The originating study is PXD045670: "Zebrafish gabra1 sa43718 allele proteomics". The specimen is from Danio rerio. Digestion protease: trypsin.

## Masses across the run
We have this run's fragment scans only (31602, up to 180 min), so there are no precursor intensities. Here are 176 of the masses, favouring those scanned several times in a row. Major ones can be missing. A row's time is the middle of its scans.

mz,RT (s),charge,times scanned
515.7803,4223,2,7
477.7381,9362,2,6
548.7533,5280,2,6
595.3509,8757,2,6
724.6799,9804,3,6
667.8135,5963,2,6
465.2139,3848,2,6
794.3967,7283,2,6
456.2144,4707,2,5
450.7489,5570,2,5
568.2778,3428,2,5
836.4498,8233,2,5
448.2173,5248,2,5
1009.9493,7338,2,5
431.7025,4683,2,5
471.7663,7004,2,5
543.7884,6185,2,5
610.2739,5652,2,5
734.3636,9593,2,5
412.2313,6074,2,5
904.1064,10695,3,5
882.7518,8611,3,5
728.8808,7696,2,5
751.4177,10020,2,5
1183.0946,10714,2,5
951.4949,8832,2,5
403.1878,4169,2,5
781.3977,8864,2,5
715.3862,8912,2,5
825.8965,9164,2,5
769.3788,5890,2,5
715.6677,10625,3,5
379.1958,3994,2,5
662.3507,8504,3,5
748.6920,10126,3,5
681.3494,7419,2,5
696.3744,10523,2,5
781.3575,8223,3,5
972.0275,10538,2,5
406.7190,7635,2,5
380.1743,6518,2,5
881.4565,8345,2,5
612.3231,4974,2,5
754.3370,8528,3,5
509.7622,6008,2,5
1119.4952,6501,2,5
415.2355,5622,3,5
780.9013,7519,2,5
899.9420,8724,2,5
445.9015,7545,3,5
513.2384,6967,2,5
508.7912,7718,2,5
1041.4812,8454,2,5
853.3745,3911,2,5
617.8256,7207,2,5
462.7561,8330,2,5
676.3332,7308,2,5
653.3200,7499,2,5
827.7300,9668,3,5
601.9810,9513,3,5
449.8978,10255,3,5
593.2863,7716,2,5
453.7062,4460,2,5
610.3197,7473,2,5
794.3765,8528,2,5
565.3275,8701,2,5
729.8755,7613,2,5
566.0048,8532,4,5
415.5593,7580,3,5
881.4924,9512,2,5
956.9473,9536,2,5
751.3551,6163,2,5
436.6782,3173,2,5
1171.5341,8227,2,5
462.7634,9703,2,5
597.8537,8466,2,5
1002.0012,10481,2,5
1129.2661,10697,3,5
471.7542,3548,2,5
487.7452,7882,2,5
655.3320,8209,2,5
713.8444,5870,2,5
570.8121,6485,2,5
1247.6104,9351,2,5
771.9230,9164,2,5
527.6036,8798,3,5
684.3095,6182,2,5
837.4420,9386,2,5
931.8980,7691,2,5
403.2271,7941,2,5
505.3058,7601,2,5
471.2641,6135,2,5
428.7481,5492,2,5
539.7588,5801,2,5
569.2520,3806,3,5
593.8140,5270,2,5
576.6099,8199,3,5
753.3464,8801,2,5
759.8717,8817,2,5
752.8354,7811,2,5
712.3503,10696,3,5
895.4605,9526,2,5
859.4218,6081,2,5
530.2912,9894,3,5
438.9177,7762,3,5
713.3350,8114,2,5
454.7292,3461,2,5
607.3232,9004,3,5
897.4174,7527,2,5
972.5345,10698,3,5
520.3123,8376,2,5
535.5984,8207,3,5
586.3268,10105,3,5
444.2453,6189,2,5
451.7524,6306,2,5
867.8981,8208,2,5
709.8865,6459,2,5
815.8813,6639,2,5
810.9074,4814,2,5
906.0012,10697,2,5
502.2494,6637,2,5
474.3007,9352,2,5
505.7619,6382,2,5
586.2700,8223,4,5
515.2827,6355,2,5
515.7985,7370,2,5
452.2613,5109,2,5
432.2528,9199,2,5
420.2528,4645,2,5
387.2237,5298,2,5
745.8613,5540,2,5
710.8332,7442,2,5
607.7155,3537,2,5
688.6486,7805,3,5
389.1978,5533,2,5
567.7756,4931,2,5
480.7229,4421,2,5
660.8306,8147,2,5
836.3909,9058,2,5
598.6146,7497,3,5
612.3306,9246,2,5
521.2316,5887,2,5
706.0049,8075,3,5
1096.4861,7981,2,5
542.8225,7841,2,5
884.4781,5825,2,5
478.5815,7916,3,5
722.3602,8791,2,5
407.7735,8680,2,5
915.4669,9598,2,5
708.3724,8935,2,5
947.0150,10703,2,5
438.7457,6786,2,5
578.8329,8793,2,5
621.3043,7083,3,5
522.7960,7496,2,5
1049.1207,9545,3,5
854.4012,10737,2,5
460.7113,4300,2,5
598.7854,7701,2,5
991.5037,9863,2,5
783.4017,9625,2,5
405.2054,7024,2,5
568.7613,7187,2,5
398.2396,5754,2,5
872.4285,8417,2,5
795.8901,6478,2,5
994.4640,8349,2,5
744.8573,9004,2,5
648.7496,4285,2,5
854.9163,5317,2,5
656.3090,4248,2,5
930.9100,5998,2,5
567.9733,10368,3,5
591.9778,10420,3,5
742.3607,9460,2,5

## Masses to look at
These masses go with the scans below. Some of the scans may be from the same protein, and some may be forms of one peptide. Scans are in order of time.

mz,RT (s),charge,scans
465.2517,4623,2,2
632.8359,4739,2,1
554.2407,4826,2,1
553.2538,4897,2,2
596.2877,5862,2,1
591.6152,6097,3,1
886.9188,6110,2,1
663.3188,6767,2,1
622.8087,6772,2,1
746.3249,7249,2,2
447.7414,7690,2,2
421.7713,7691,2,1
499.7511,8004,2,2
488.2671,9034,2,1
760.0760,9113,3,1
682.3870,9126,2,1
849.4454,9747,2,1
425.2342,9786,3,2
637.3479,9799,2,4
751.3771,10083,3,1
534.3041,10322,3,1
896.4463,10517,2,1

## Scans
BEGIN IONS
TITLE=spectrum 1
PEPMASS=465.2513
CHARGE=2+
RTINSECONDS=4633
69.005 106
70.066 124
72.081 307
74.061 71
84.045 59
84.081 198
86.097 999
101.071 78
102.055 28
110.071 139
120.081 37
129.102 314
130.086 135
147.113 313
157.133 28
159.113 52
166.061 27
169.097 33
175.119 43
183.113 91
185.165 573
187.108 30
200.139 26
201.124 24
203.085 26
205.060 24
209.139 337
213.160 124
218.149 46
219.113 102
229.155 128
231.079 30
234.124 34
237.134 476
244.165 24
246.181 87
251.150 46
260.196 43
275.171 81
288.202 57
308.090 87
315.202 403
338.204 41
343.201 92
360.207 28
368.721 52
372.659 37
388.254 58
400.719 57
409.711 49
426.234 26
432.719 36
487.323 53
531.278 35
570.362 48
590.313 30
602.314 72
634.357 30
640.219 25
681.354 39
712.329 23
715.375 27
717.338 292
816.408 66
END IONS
Assignments: y(1) at 147.113, y(2) at 218.149, y(3) at 315.202, y(5) at 531.278, y(6) at 602.314, y(7) at 717.338, y(8) at 816.408, b(2) at 213.160, y(1)-H2O at 129.102, y(1)-NH3 at 130.086, y(2)-H2O at 200.139, y(2)-NH3 at 201.124, y(4)-H2O at 426.234, a(2) at 185.165, PA internal at 169.097, imm. P at 70.066, imm. V at 72.081, imm. E-H2O at 84.045, imm. K-NH3 at 84.081, imm. L/I at 86.097, imm. E at 102.055
First choice: IVDASEPAK (99%)

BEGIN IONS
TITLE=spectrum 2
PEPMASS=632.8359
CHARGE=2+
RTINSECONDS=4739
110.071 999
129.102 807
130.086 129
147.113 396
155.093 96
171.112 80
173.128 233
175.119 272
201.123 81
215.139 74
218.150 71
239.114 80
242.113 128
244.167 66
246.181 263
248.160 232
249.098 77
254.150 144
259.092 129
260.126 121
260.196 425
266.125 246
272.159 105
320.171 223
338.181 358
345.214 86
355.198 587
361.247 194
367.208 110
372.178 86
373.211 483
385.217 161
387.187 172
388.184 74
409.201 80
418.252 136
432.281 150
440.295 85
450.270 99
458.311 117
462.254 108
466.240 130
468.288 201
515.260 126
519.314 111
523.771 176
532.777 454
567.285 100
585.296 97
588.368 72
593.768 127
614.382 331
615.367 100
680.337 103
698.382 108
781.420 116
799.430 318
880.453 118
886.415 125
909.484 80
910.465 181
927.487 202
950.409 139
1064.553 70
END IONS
Assignments: y(1) at 147.113, y(2) at 248.160, y(3) at 385.217, y(5) at 585.296, y(6) at 698.382, y(7) at 799.430, y(8) at 927.487, y(9) at 1064.553, y(9)(2+) at 532.777, b(2) at 201.123, b(3) at 338.181, b(4) at 466.240, b(5) at 567.285, b(8) at 880.453, y(1)-H2O at 129.102, y(1)-NH3 at 130.086, y(3)-H2O at 367.208, y(7)-H2O at 781.420, y(8)-H2O at 909.484, y(8)-NH3 at 910.465, y(9)-H2O(2+) at 523.771, b(3)-H2O at 320.171, a(2) at 173.128, TI internal at 215.139, HT internal at 239.114, HQ internal at 266.125, imm. H at 110.071
First choice: SLHQTIAEHTK (99%)

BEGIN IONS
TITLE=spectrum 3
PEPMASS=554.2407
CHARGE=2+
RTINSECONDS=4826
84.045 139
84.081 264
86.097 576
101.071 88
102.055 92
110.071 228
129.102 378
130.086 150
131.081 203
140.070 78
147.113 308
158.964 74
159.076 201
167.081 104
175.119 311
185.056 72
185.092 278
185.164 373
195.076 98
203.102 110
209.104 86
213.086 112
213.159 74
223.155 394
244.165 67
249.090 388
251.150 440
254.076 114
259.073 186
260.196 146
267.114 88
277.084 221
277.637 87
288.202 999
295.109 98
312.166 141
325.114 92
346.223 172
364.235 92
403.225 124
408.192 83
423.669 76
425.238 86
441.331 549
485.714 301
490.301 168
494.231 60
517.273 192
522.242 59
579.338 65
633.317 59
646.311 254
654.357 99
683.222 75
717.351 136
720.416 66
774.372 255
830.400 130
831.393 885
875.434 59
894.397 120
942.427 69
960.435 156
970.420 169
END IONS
Assignments: y(1) at 175.119, y(2) at 288.202, y(3) at 403.225, y(4) at 517.273, y(5) at 646.311, y(6) at 717.351, y(7) at 774.372, y(8) at 831.393, y(9) at 960.435, b(2) at 277.084, y(9)-H2O at 942.427, b(2)-CH4SO at 213.086, b(2)-H2O at 259.073, a(2) at 249.090, precursor-CH4SO(2+) at 522.242, imm. E-H2O at 84.045, imm. L/I at 86.097, imm. E at 102.055
First choice: M[Oxidation]EGGAENDLR (99%)

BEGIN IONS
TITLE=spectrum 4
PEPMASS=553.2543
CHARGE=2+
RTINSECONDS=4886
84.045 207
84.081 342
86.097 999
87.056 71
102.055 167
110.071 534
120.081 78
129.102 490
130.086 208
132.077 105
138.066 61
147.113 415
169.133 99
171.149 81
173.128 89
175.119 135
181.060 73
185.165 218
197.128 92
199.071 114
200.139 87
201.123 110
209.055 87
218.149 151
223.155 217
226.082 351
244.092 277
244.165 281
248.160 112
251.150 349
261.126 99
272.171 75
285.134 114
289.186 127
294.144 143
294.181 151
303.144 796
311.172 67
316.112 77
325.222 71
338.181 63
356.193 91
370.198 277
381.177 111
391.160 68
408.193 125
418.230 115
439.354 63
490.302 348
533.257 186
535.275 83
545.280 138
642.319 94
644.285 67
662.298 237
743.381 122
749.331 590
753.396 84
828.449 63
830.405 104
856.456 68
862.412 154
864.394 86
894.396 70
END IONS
Assignments: y(1) at 147.113, y(2) at 218.149, y(3) at 289.186, y(4) at 418.230, y(5) at 533.257, y(6) at 662.298, y(7) at 749.331, y(8) at 862.412, b(2) at 244.092, y(1)-H2O at 129.102, y(1)-NH3 at 130.086, y(2)-H2O at 200.139, y(2)-NH3 at 201.123, y(6)-H2O at 644.285, b(2)-H2O at 226.082, a(1) at 102.055, DEA internal at 316.112, imm. E-H2O at 84.045, imm. K-NH3 at 84.081, imm. L/I at 86.097, imm. N at 87.056
First choice: ENLSEDEAAK (99%)

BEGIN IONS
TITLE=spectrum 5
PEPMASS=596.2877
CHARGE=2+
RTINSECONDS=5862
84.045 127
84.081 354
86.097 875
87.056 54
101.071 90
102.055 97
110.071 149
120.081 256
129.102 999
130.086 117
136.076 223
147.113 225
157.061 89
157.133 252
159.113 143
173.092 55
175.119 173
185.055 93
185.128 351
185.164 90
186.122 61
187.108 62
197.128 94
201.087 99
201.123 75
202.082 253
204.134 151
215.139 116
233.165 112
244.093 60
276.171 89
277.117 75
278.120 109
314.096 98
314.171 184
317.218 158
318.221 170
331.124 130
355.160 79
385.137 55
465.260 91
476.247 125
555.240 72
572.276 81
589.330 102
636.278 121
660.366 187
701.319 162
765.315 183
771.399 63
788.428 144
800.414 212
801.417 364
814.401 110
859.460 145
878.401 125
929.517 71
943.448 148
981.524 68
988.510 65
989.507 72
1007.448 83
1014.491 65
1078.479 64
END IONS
Assignments: y(1) at 175.119, y(5) at 636.278, y(6) at 765.315, y(7) at 878.401, y(8) at 1007.448, y(9) at 1078.479, b(2) at 185.128, b(3) at 314.171, y(5)-CH4SO at 572.276, y(6)-CH4SO at 701.319, y(7)-CH4SO at 814.401, y(8)-CH4SO at 943.448, y(9)-CH4SO at 1014.491, a(2) at 157.133, imm. E-H2O at 84.045, imm. L/I at 86.097, imm. N at 87.056, imm. E at 102.055
First choice: IAEIENEM[Oxidation]AR (99%)
Probably mixed in: SNEAQAIETAR [z=2] - b(2) at 202.082, b(3) at 331.124, y(4) at 476.247, y(5) at 589.330, y(6) at 660.366, y(7) at 788.428, y(8) at 859.460, y(9) at 988.510

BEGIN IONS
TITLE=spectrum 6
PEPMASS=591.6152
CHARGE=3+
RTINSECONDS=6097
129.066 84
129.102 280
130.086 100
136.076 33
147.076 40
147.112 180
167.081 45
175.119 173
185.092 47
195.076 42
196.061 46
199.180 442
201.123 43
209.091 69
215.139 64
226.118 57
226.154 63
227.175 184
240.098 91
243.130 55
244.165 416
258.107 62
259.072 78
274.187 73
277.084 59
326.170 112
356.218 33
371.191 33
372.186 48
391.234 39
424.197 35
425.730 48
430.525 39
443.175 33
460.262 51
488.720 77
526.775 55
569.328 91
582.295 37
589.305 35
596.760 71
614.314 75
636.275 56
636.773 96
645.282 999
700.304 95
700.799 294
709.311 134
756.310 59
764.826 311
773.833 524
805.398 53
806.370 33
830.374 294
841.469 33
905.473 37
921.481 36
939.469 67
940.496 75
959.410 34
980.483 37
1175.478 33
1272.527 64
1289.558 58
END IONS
Assignments: y(1) at 175.119, y(3) at 460.262, y(4) at 589.305, y(6)(2+) at 424.197, y(7)(2+) at 488.720, y(9)(2+) at 596.760, y(10) at 1289.558, y(10)(2+) at 645.282, y(11)(2+) at 709.311, y(12)(2+) at 773.833, y(13)(2+) at 830.374, b(2) at 227.175, b(3) at 356.218, y(7)-NH3 at 959.410, y(9)-NH3 at 1175.478, y(10)-NH3 at 1272.527, y(10)-H2O(2+) at 636.275, y(10)-NH3(2+) at 636.773, y(11)-H2O(2+) at 700.304, y(11)-NH3(2+) at 700.799, y(12)-H2O(2+) at 764.826, a(2) at 199.180, PS-H2O internal at 167.081, PS internal at 185.092, QP internal at 226.118, EQ-H2O internal at 240.098, EQ internal at 258.107, LEQ internal at 371.191, PSEE internal at 443.175
First choice: ILEQPSEEEEERER (99%)

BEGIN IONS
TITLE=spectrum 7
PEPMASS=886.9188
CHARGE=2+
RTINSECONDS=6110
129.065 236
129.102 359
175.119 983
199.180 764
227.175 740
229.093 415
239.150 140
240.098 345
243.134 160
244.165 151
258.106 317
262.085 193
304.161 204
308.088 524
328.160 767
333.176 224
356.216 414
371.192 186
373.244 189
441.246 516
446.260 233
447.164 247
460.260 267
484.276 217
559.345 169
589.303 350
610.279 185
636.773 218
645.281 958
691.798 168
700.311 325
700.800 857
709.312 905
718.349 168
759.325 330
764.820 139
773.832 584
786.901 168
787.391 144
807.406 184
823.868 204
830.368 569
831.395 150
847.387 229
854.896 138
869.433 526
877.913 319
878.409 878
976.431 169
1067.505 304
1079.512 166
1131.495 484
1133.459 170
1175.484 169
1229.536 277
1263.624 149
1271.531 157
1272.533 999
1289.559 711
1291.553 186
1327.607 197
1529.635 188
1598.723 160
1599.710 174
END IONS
Same neutral mass as scan 6, in a different charge state and at about the same time. The peaks in common include scan 6's y(1), y(3), y(4), y(10), y(10)(2+), y(11)(2+), y(12)(2+) and y(13)(2+).
Assignments: y(1) at 175.119, y(2) at 304.161, y(3) at 460.260, y(4) at 589.303, y(5) at 718.349, y(6) at 847.387, y(7) at 976.431, y(10) at 1289.559, y(10)(2+) at 645.281, y(11)(2+) at 709.312, y(12)(2+) at 773.832, y(13)(2+) at 830.368, b(2) at 227.175, b(3) at 356.216, b(4) at 484.276, b(13) at 1598.723, y(9)-NH3 at 1175.484, y(10)-H2O at 1271.531, y(10)-NH3 at 1272.533, y(10)-NH3(2+) at 636.773, y(11)-H2O(2+) at 700.311, y(11)-NH3(2+) at 700.800, y(12)-NH3 at 1529.635, y(12)-H2O(2+) at 764.820, a(2) at 199.180, precursor-H2O(2+) at 877.913, precursor-NH3(2+) at 878.409, EQ-H2O internal at 240.098, LE internal at 243.134, EQ internal at 258.106, LEQ internal at 371.192
First choice: ILEQPSEEEEERER (99%)

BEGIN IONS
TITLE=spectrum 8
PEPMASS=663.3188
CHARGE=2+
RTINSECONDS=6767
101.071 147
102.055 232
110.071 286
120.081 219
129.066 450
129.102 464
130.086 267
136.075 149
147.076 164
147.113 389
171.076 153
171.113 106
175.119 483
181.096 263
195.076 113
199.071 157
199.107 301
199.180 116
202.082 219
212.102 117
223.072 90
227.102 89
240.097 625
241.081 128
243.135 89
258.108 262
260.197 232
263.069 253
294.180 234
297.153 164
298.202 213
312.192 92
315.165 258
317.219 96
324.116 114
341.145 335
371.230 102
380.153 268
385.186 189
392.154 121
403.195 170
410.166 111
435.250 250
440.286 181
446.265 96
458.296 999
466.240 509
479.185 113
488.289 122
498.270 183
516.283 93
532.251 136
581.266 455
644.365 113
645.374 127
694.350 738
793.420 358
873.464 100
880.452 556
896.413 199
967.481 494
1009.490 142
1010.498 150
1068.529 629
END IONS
Assignments: y(1) at 175.119, y(3) at 466.240, y(4) at 581.266, y(5) at 694.350, y(6) at 793.420, y(7) at 880.452, y(8) at 967.481, y(9) at 1068.529, b(2) at 258.108, b(2)-H2O at 240.097, b(2)-NH3 at 241.081, b(3)-H2O at 341.145, a(1) at 102.055, imm. Q at 101.071, imm. Y at 136.075
First choice: EQTSSVIDYQR (99%)

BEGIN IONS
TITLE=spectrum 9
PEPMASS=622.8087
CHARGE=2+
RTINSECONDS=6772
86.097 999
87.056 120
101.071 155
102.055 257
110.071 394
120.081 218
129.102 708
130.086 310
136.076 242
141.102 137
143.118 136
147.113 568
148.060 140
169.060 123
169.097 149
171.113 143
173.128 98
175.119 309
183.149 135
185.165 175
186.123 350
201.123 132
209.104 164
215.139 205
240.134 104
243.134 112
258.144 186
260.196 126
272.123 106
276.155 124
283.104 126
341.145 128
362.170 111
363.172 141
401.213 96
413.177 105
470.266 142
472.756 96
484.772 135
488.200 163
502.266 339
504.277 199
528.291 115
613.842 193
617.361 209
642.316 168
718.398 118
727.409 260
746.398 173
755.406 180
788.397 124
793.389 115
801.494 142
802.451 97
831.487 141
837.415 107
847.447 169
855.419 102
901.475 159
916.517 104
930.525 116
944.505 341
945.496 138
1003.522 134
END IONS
Assignments: y(1) at 175.119, y(4) at 504.277, y(5) at 617.361, y(6) at 746.398, y(7) at 847.447, y(8) at 944.505, y(8)(2+) at 472.756, b(2)-H2O at 169.060, b(3)-H2O at 283.104, a(1) at 102.055, imm. L/I at 86.097, imm. N at 87.056
First choice: EGNPTEITVER (99%)

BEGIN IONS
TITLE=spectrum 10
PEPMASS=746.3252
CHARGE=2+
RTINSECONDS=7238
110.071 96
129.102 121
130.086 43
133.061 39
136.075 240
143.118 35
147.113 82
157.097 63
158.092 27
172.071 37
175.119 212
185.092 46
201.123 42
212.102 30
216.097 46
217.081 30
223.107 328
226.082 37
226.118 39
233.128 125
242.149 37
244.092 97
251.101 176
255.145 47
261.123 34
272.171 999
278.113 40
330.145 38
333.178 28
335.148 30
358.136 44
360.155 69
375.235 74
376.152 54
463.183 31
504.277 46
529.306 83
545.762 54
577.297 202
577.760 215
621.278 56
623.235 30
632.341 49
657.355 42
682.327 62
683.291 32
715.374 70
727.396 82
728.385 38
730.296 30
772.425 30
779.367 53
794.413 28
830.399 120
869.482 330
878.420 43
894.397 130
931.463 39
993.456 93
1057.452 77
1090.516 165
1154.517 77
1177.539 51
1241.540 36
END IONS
Assignments: y(1) at 175.119, y(3) at 375.235, y(4) at 504.277, y(5) at 632.341, y(6) at 779.367, y(7) at 894.397, y(8) at 1057.452, y(9) at 1154.517, y(9)(2+) at 577.760, y(10) at 1241.540, y(10)(2+) at 621.278, b(2) at 251.101, y(1)-NH3 at 158.092, y(6)-CH4SO at 715.374, y(7)-CH4SO at 830.399, y(8)-CH4SO at 993.456, y(9)-CH4SO at 1090.516, y(9)-CH4SO(2+) at 545.762, y(10)-CH4SO at 1177.539, a(2) at 223.107, PYD internal at 376.152, SPYD internal at 463.183, imm. Y at 136.075
First choice: SYSPYDM[Oxidation]QESIR (99%)

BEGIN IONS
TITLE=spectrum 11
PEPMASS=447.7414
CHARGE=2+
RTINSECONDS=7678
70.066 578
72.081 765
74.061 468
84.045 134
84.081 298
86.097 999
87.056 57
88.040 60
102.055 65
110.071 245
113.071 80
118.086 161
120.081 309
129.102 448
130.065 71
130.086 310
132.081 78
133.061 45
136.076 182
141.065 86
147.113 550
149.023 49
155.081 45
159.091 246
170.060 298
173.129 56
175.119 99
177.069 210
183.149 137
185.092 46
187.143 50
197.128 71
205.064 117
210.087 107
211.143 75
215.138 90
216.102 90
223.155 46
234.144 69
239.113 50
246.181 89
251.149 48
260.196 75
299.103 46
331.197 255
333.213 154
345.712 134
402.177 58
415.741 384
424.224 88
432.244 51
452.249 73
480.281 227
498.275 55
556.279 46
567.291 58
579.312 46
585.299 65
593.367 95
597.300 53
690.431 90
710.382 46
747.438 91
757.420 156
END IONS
Assignments: y(1) at 147.113, y(2) at 246.181, y(3) at 333.213, y(4) at 480.281, y(5) at 593.367, y(6)(2+) at 345.712, y(7) at 747.438, b(2) at 205.064, y(1)-H2O at 129.102, y(1)-NH3 at 130.086, b(2)-CH4SO at 141.065, b(6)-CH4SO at 585.299, a(2) at 177.069, precursor-CH4SO(2+) at 415.741, GP internal at 155.081, PL-CO internal at 183.149, PL internal at 211.143, imm. P at 70.066, imm. V at 72.081, imm. K-NH3 at 84.081, imm. L/I at 86.097, imm. F at 120.081
First choice: M[Oxidation]GPLFSVK (99%)

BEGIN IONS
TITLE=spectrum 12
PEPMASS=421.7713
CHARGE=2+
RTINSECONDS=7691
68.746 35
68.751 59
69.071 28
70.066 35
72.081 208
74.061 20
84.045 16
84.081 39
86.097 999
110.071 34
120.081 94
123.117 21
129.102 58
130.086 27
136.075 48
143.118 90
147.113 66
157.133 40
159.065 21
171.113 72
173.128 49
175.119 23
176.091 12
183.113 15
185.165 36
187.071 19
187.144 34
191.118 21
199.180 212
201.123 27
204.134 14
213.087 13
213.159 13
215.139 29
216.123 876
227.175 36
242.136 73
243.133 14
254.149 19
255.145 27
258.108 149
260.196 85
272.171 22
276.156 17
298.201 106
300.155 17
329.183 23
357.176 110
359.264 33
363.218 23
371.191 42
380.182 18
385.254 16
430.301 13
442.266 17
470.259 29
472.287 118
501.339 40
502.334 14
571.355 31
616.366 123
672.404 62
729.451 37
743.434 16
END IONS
Assignments: y(1) at 147.113, y(2) at 260.196, y(3) at 359.264, y(4) at 430.301, y(5) at 501.339, y(6) at 616.366, y(7) at 729.451, b(2) at 227.175, y(1)-H2O at 129.102, y(1)-NH3 at 130.086, a(2) at 199.180, DAA internal at 258.108, LDA internal at 300.155, DAAV internal at 357.176, LDAA internal at 371.191, imm. V at 72.081, imm. K-NH3 at 84.081, imm. L/I at 86.097
First choice: ILDAAVIK (99%)

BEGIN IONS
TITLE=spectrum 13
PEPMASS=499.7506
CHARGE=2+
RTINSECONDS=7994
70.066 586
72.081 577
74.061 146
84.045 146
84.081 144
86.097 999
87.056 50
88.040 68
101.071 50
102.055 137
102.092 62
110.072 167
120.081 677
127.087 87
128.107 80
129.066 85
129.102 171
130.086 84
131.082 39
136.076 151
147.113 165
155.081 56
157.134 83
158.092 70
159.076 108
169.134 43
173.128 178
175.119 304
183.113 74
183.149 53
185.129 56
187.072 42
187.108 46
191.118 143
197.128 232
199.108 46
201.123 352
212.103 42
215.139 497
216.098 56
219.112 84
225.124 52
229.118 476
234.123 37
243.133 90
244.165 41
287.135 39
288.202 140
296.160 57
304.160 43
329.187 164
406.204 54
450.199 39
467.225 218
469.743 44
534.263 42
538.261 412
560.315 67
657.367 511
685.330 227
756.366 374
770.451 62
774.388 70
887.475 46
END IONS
Assignments: y(1) at 175.119, y(2) at 304.160, y(3) at 467.225, y(4) at 538.261, y(5) at 685.330, y(6) at 756.366, b(2) at 243.133, y(1)-NH3 at 158.092, y(2)-NH3 at 287.135, y(3)-NH3 at 450.199, b(2)-H2O at 225.124, b(3)-H2O at 296.160, a(1) at 102.055, a(2) at 215.139, IA-CO internal at 157.134, IA internal at 185.129, AF-CO internal at 191.118, AF internal at 219.112, imm. E-H2O at 84.045, imm. L/I at 86.097, imm. F at 120.081, imm. Y at 136.076
First choice: EIAFAYER (99%)

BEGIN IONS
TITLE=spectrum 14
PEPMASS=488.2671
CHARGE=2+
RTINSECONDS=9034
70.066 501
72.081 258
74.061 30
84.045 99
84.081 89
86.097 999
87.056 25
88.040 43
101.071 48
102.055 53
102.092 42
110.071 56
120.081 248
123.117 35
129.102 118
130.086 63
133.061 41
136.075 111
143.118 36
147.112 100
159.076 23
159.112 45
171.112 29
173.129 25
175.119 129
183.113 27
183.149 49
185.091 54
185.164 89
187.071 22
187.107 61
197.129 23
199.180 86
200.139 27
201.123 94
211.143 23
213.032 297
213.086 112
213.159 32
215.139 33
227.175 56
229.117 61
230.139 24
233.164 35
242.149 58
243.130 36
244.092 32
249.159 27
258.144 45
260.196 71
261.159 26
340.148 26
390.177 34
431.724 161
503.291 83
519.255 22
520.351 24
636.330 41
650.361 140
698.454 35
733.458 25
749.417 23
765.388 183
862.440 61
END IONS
Assignments: y(1) at 175.119, y(4) at 503.291, y(5) at 650.361, y(6) at 765.388, y(7) at 862.440, y(7)(2+) at 431.724, b(2) at 211.143, a(2) at 183.149, PD-CO internal at 185.091, PD internal at 213.086, QL internal at 242.149, imm. P at 70.066, imm. Q-NH3 at 84.045, imm. L/I at 86.097, imm. D at 88.040, imm. Q at 101.071, imm. F at 120.081
First choice: LPDFSQLR (99%)

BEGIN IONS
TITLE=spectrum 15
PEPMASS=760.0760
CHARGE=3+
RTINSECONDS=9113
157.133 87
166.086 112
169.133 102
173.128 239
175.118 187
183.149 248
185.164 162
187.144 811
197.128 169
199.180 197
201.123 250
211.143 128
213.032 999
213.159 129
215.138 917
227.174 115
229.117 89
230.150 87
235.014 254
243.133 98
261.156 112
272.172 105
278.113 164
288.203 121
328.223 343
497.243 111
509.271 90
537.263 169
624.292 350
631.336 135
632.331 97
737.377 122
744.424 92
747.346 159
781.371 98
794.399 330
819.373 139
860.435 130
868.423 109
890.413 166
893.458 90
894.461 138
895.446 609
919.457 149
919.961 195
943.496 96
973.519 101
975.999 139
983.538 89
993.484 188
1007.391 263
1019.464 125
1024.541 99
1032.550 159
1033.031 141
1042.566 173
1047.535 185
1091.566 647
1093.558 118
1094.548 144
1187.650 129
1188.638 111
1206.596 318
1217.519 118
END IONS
Assignments: y(1) at 175.118, y(5) at 537.263, y(6) at 624.292, y(7) at 737.377, y(8) at 794.399, y(9) at 895.446, y(11) at 1091.566, y(12) at 1206.596, y(18)(2+) at 919.457, y(19)(2+) at 975.999, y(20)(2+) at 1032.550, b(2) at 215.138, b(3) at 328.223, b(11) at 1187.650, b(2)-H2O at 197.128, a(2) at 187.144, VT-CO internal at 173.128, II-CO internal at 199.180, VT internal at 201.123, II internal at 227.174, TK internal at 230.150, y(18)(2+)+i at 919.961
First choice: TIIITSDVTKDPVTGLSSTSSR (99%)

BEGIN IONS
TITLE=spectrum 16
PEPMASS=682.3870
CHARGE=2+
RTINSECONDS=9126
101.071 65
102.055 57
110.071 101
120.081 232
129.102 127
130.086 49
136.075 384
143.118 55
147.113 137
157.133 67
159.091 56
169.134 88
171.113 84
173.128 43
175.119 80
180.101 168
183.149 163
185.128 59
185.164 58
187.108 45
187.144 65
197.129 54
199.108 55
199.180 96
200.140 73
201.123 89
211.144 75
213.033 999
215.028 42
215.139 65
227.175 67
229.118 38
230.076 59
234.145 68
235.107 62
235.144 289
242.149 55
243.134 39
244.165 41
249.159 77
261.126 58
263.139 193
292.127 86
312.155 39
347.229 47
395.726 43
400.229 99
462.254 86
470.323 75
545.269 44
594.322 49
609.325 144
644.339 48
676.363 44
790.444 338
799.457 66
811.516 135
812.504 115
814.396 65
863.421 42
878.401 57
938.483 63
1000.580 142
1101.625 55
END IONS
Assignments: y(1) at 147.113, y(5) at 594.322, y(7) at 790.444, y(7)(2+) at 395.726, y(9) at 1000.580, y(10) at 1101.625, b(2) at 263.139, y(1)-H2O at 129.102, y(1)-NH3 at 130.086, y(6)-NH3 at 676.363, a(2) at 235.144, PVQGY internal at 545.269, PVQGYV internal at 644.339, imm. Q at 101.071, imm. Y at 136.075
First choice: YVTPLPVQGYVK (90%)

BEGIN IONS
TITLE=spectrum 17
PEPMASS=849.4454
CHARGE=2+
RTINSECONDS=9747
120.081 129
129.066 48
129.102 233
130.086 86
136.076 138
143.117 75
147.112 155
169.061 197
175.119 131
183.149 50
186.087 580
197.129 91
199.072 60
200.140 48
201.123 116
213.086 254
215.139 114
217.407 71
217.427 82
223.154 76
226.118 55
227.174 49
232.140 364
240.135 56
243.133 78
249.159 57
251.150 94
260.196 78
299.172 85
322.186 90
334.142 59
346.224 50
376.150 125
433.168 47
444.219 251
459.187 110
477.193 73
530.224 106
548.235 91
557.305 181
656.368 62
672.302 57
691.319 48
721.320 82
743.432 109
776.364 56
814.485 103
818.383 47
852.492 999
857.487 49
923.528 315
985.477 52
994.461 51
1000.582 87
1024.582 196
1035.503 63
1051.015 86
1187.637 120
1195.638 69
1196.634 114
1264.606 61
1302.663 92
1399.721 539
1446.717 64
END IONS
Assignments: y(1) at 175.119, y(2) at 232.140, y(4) at 444.219, y(5) at 557.305, y(6) at 656.368, y(8) at 852.492, y(9) at 923.528, y(10) at 1024.582, y(11) at 1187.637, y(12) at 1302.663, y(13) at 1399.721, b(2) at 186.087, b(3) at 299.172, b(2)-NH3 at 169.061, PV internal at 197.129, PD internal at 213.086, PDY internal at 376.150, PDYTA internal at 548.235, imm. Y at 136.076
First choice: GQLPDYTAPVVLPDGR (99%)

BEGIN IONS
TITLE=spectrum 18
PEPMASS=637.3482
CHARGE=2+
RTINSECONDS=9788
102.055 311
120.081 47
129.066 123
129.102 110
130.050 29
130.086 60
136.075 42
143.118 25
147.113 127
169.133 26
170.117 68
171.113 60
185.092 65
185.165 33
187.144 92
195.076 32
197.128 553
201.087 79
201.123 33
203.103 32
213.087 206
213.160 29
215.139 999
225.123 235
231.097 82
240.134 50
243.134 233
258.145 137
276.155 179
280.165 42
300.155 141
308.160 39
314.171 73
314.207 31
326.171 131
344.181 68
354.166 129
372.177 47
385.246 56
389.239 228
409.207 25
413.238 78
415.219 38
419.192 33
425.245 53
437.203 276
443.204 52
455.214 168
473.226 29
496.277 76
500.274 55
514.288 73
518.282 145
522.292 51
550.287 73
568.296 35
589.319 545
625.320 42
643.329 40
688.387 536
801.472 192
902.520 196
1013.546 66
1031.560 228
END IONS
Assignments: y(1) at 147.113, y(2) at 276.155, y(3) at 389.239, y(4) at 518.282, y(5) at 589.319, y(6) at 688.387, y(7) at 801.472, y(8) at 902.520, y(9) at 1031.560, b(2) at 243.134, b(3) at 372.177, b(4) at 473.226, y(1)-H2O at 129.102, y(1)-NH3 at 130.086, y(2)-H2O at 258.145, y(4)-H2O at 500.274, y(9)-H2O at 1013.546, b(2)-H2O at 225.123, b(3)-H2O at 354.166, b(4)-H2O at 455.214, b(5)-H2O at 568.296, a(1) at 102.055, a(2) at 215.139, a(3) at 344.181, VA-CO internal at 143.118, VA internal at 171.113, LV-CO internal at 185.165, AE internal at 201.087, ET-CO internal at 203.103, ET-H2O internal at 213.087, LV internal at 213.160, ET internal at 231.097, VAE internal at 300.155, AEI internal at 314.171, TLV internal at 314.207, TLVA internal at 385.246, LVAE internal at 413.238
First choice: EIETLVAEIEK (99%)

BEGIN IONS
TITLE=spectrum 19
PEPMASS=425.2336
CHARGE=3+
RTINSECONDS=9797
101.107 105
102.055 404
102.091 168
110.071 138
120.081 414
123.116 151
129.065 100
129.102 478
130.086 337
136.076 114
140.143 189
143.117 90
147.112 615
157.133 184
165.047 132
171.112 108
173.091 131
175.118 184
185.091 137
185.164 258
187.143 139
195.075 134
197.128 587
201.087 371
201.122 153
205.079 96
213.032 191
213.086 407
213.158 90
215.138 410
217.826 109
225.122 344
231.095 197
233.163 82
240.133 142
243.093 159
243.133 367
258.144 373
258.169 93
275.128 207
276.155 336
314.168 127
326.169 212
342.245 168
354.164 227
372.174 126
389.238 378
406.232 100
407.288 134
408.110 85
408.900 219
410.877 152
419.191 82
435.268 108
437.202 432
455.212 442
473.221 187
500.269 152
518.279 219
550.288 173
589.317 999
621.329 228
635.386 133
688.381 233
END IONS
The same neutral mass as scan 18, at another charge and at about the same time. Shared peaks include that scan's b(3), b(4), y(1), y(2), y(3), y(4), y(5) and y(6).
Assignments: y(1) at 147.112, y(2) at 276.155, y(3) at 389.238, y(4) at 518.279, y(5) at 589.317, y(6) at 688.381, b(2) at 243.133, b(3) at 372.174, b(4) at 473.221, y(1)-H2O at 129.102, y(1)-NH3 at 130.086, y(2)-H2O at 258.144, y(4)-H2O at 500.269, b(2)-H2O at 225.122, b(3)-H2O at 354.164, b(4)-H2O at 455.212, a(1) at 102.055, a(2) at 215.138, VA-CO internal at 143.117, VA internal at 171.112, AE-CO internal at 173.091, LV-CO internal at 185.164, AE internal at 201.087, ET-H2O internal at 213.086, LV internal at 213.158, ET internal at 231.095, AEI internal at 314.168, imm. K at 101.107
First choice: EIETLVAEIEK (99%)

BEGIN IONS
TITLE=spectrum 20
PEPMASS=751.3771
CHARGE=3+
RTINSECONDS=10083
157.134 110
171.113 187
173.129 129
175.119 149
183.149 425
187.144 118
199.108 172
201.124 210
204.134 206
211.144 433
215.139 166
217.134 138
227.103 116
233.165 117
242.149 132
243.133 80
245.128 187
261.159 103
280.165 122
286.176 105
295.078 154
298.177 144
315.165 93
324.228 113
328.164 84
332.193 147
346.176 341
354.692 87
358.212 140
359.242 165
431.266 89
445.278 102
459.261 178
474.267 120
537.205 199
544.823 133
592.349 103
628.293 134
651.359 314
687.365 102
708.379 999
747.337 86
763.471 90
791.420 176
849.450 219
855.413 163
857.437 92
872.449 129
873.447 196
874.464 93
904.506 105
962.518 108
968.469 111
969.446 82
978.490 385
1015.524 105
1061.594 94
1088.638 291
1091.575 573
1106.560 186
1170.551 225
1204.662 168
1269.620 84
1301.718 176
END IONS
Assignments: y(1) at 175.119, y(3) at 359.242, y(4) at 474.267, y(6) at 708.379, y(6)(2+) at 354.692, y(7) at 855.413, y(10) at 1170.551, b(2) at 199.108, b(3) at 346.176, b(4) at 459.261, y(7)-CH4SO at 791.420, y(8)-CH4SO at 904.506, y(10)-CH4SO at 1106.560, y(11)-CH4SO at 1269.620, b(3)-H2O at 328.164, a(2) at 171.113, a(4) at 431.266, PFL internal at 358.212
First choice: TPFLLSGTTYSDLM[Oxidation]PHDLAR at M+1 (90%)
Probably mixed in: ISPLLEEQFLQGK [z=2] - b(2) at 201.124, y(2) at 204.134, b(3) at 298.177, y(3) at 332.193, y(4) at 445.278, y(5) at 592.349, y(7) at 849.450, y(8) at 978.490, y(9) at 1091.575, y(10) at 1204.662, y(11) at 1301.718

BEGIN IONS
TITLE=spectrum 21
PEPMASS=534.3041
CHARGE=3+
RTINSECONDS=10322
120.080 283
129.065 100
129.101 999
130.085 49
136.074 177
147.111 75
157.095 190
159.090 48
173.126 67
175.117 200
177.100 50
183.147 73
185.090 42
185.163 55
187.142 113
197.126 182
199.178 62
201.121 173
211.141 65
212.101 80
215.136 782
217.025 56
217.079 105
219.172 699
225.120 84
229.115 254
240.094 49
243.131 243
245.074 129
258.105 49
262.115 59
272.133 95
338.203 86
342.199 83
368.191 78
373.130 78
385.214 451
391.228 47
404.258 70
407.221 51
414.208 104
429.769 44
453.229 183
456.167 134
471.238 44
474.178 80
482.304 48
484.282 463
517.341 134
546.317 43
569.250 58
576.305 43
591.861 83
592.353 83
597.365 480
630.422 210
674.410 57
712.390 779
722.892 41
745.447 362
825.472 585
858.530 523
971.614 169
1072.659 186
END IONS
Assignments: y(1) at 175.117, y(3) at 404.258, y(4) at 517.341, y(5) at 630.422, y(6) at 745.447, y(7) at 858.530, y(7)(2+) at 429.769, y(8) at 971.614, y(9) at 1072.659, y(12)(2+) at 722.892, b(2) at 157.095, y(10)-H2O(2+) at 591.861, y(10)-NH3(2+) at 592.353, a(2) at 129.101, IID internal at 342.199, DEQ internal at 373.130, DEQT internal at 474.178
First choice: GVDEQTIIDILTKR (99%)

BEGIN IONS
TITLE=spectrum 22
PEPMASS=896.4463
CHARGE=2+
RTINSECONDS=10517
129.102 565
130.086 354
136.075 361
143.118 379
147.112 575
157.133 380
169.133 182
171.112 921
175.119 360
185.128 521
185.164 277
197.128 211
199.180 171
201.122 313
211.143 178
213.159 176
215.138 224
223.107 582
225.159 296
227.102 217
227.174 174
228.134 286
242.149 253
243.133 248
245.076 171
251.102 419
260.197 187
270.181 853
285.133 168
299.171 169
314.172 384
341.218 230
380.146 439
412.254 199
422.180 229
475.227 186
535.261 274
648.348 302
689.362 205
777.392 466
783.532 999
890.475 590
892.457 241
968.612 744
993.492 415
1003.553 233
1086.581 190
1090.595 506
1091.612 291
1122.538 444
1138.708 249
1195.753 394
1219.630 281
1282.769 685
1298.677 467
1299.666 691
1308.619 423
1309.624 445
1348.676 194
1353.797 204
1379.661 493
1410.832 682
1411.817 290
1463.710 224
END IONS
Assignments: y(1) at 175.119, y(3) at 422.180, y(4) at 535.261, y(5) at 648.348, y(6) at 777.392, y(7) at 890.475, y(8) at 1003.553, y(9) at 1090.595, y(10) at 1219.630, y(11) at 1348.676, y(12) at 1463.710, b(2) at 171.112, b(3) at 228.134, a(2) at 143.118
First choice: GLGTDEESLIEILC[Carbamidomethyl]SR (99%)
Probably mixed in: VAVLGASGGIGQPLSLLLK [z=2] - y(1) at 147.112, y(2) at 260.197, b(3) at 270.181, y(7) at 783.532, y(9) at 968.612, y(13) at 1282.769, y(15) at 1410.832

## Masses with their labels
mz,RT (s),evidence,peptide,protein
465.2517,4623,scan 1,IVDASEPAK,apoda.2
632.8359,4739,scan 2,SLHQTIAEHTK,anxa2a
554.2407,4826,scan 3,M[Oxidation]EGGAENDLR,srrt
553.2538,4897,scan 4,ENLSEDEAAK,srrt
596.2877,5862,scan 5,IAEIENEM[Oxidation]AR,drg1
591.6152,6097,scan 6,ILEQPSEEEEERER,srrt
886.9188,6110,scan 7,ILEQPSEEEEERER,srrt
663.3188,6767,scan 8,EQTSSVIDYQR,anxa2a
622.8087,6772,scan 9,EGNPTEITVER,srrt
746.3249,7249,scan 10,SYSPYDM[Oxidation]QESIR,anxa2a
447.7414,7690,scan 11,M[Oxidation]GPLFSVK,srrt
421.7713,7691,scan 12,ILDAAVIK,srrt
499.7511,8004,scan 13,EIAFAYER,anxa2a
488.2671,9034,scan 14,LPDFSQLR,alcama
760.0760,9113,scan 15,TIIITSDVTKDPVTGLSSTSSR,alcama
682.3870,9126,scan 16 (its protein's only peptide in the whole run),YVTPLPVQGYVK,tasorb (rests on one peptide)
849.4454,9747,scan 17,GQLPDYTAPVVLPDGR,drg1
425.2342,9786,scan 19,EIETLVAEIEK,psma8
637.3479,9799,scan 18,EIETLVAEIEK,psma8
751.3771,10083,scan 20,TPFLLSGTTYSDLM[Oxidation]PHDLAR at M+1,-
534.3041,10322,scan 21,GVDEQTIIDILTKR,anxa2a
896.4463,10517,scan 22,GLGTDEESLIEILC[Carbamidomethyl]SR,anxa2a

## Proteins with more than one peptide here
- Scans 2, 8, 10, 13, 21 and 22: 6 peptides of Annexin (anxa2a, Q804G9). These scans cover residues 48-61, 68-75, 118-133, 178-188, 232-243 and 312-322 of its 337 residues.
- Scans 3, 4, 6, 7, 9, 11 and 12: 6 peptides of Serrate RNA effector molecule homolog (srrt, Q66I22). These scans cover residues 253-284, 622-632 and 701-718 of its 896 residues.
- Scans 5 and 17: 2 peptides of Developmentally-regulated GTP-binding protein 1 (drg1, Q7T340). These scans cover residues 7-16 and 299-314 of its 366 residues.
- Scans 14 and 15: 2 peptides of CD166 antigen homolog A (alcama, Q90460). These scans cover residues 180-201 and 369-376 of its 564 residues.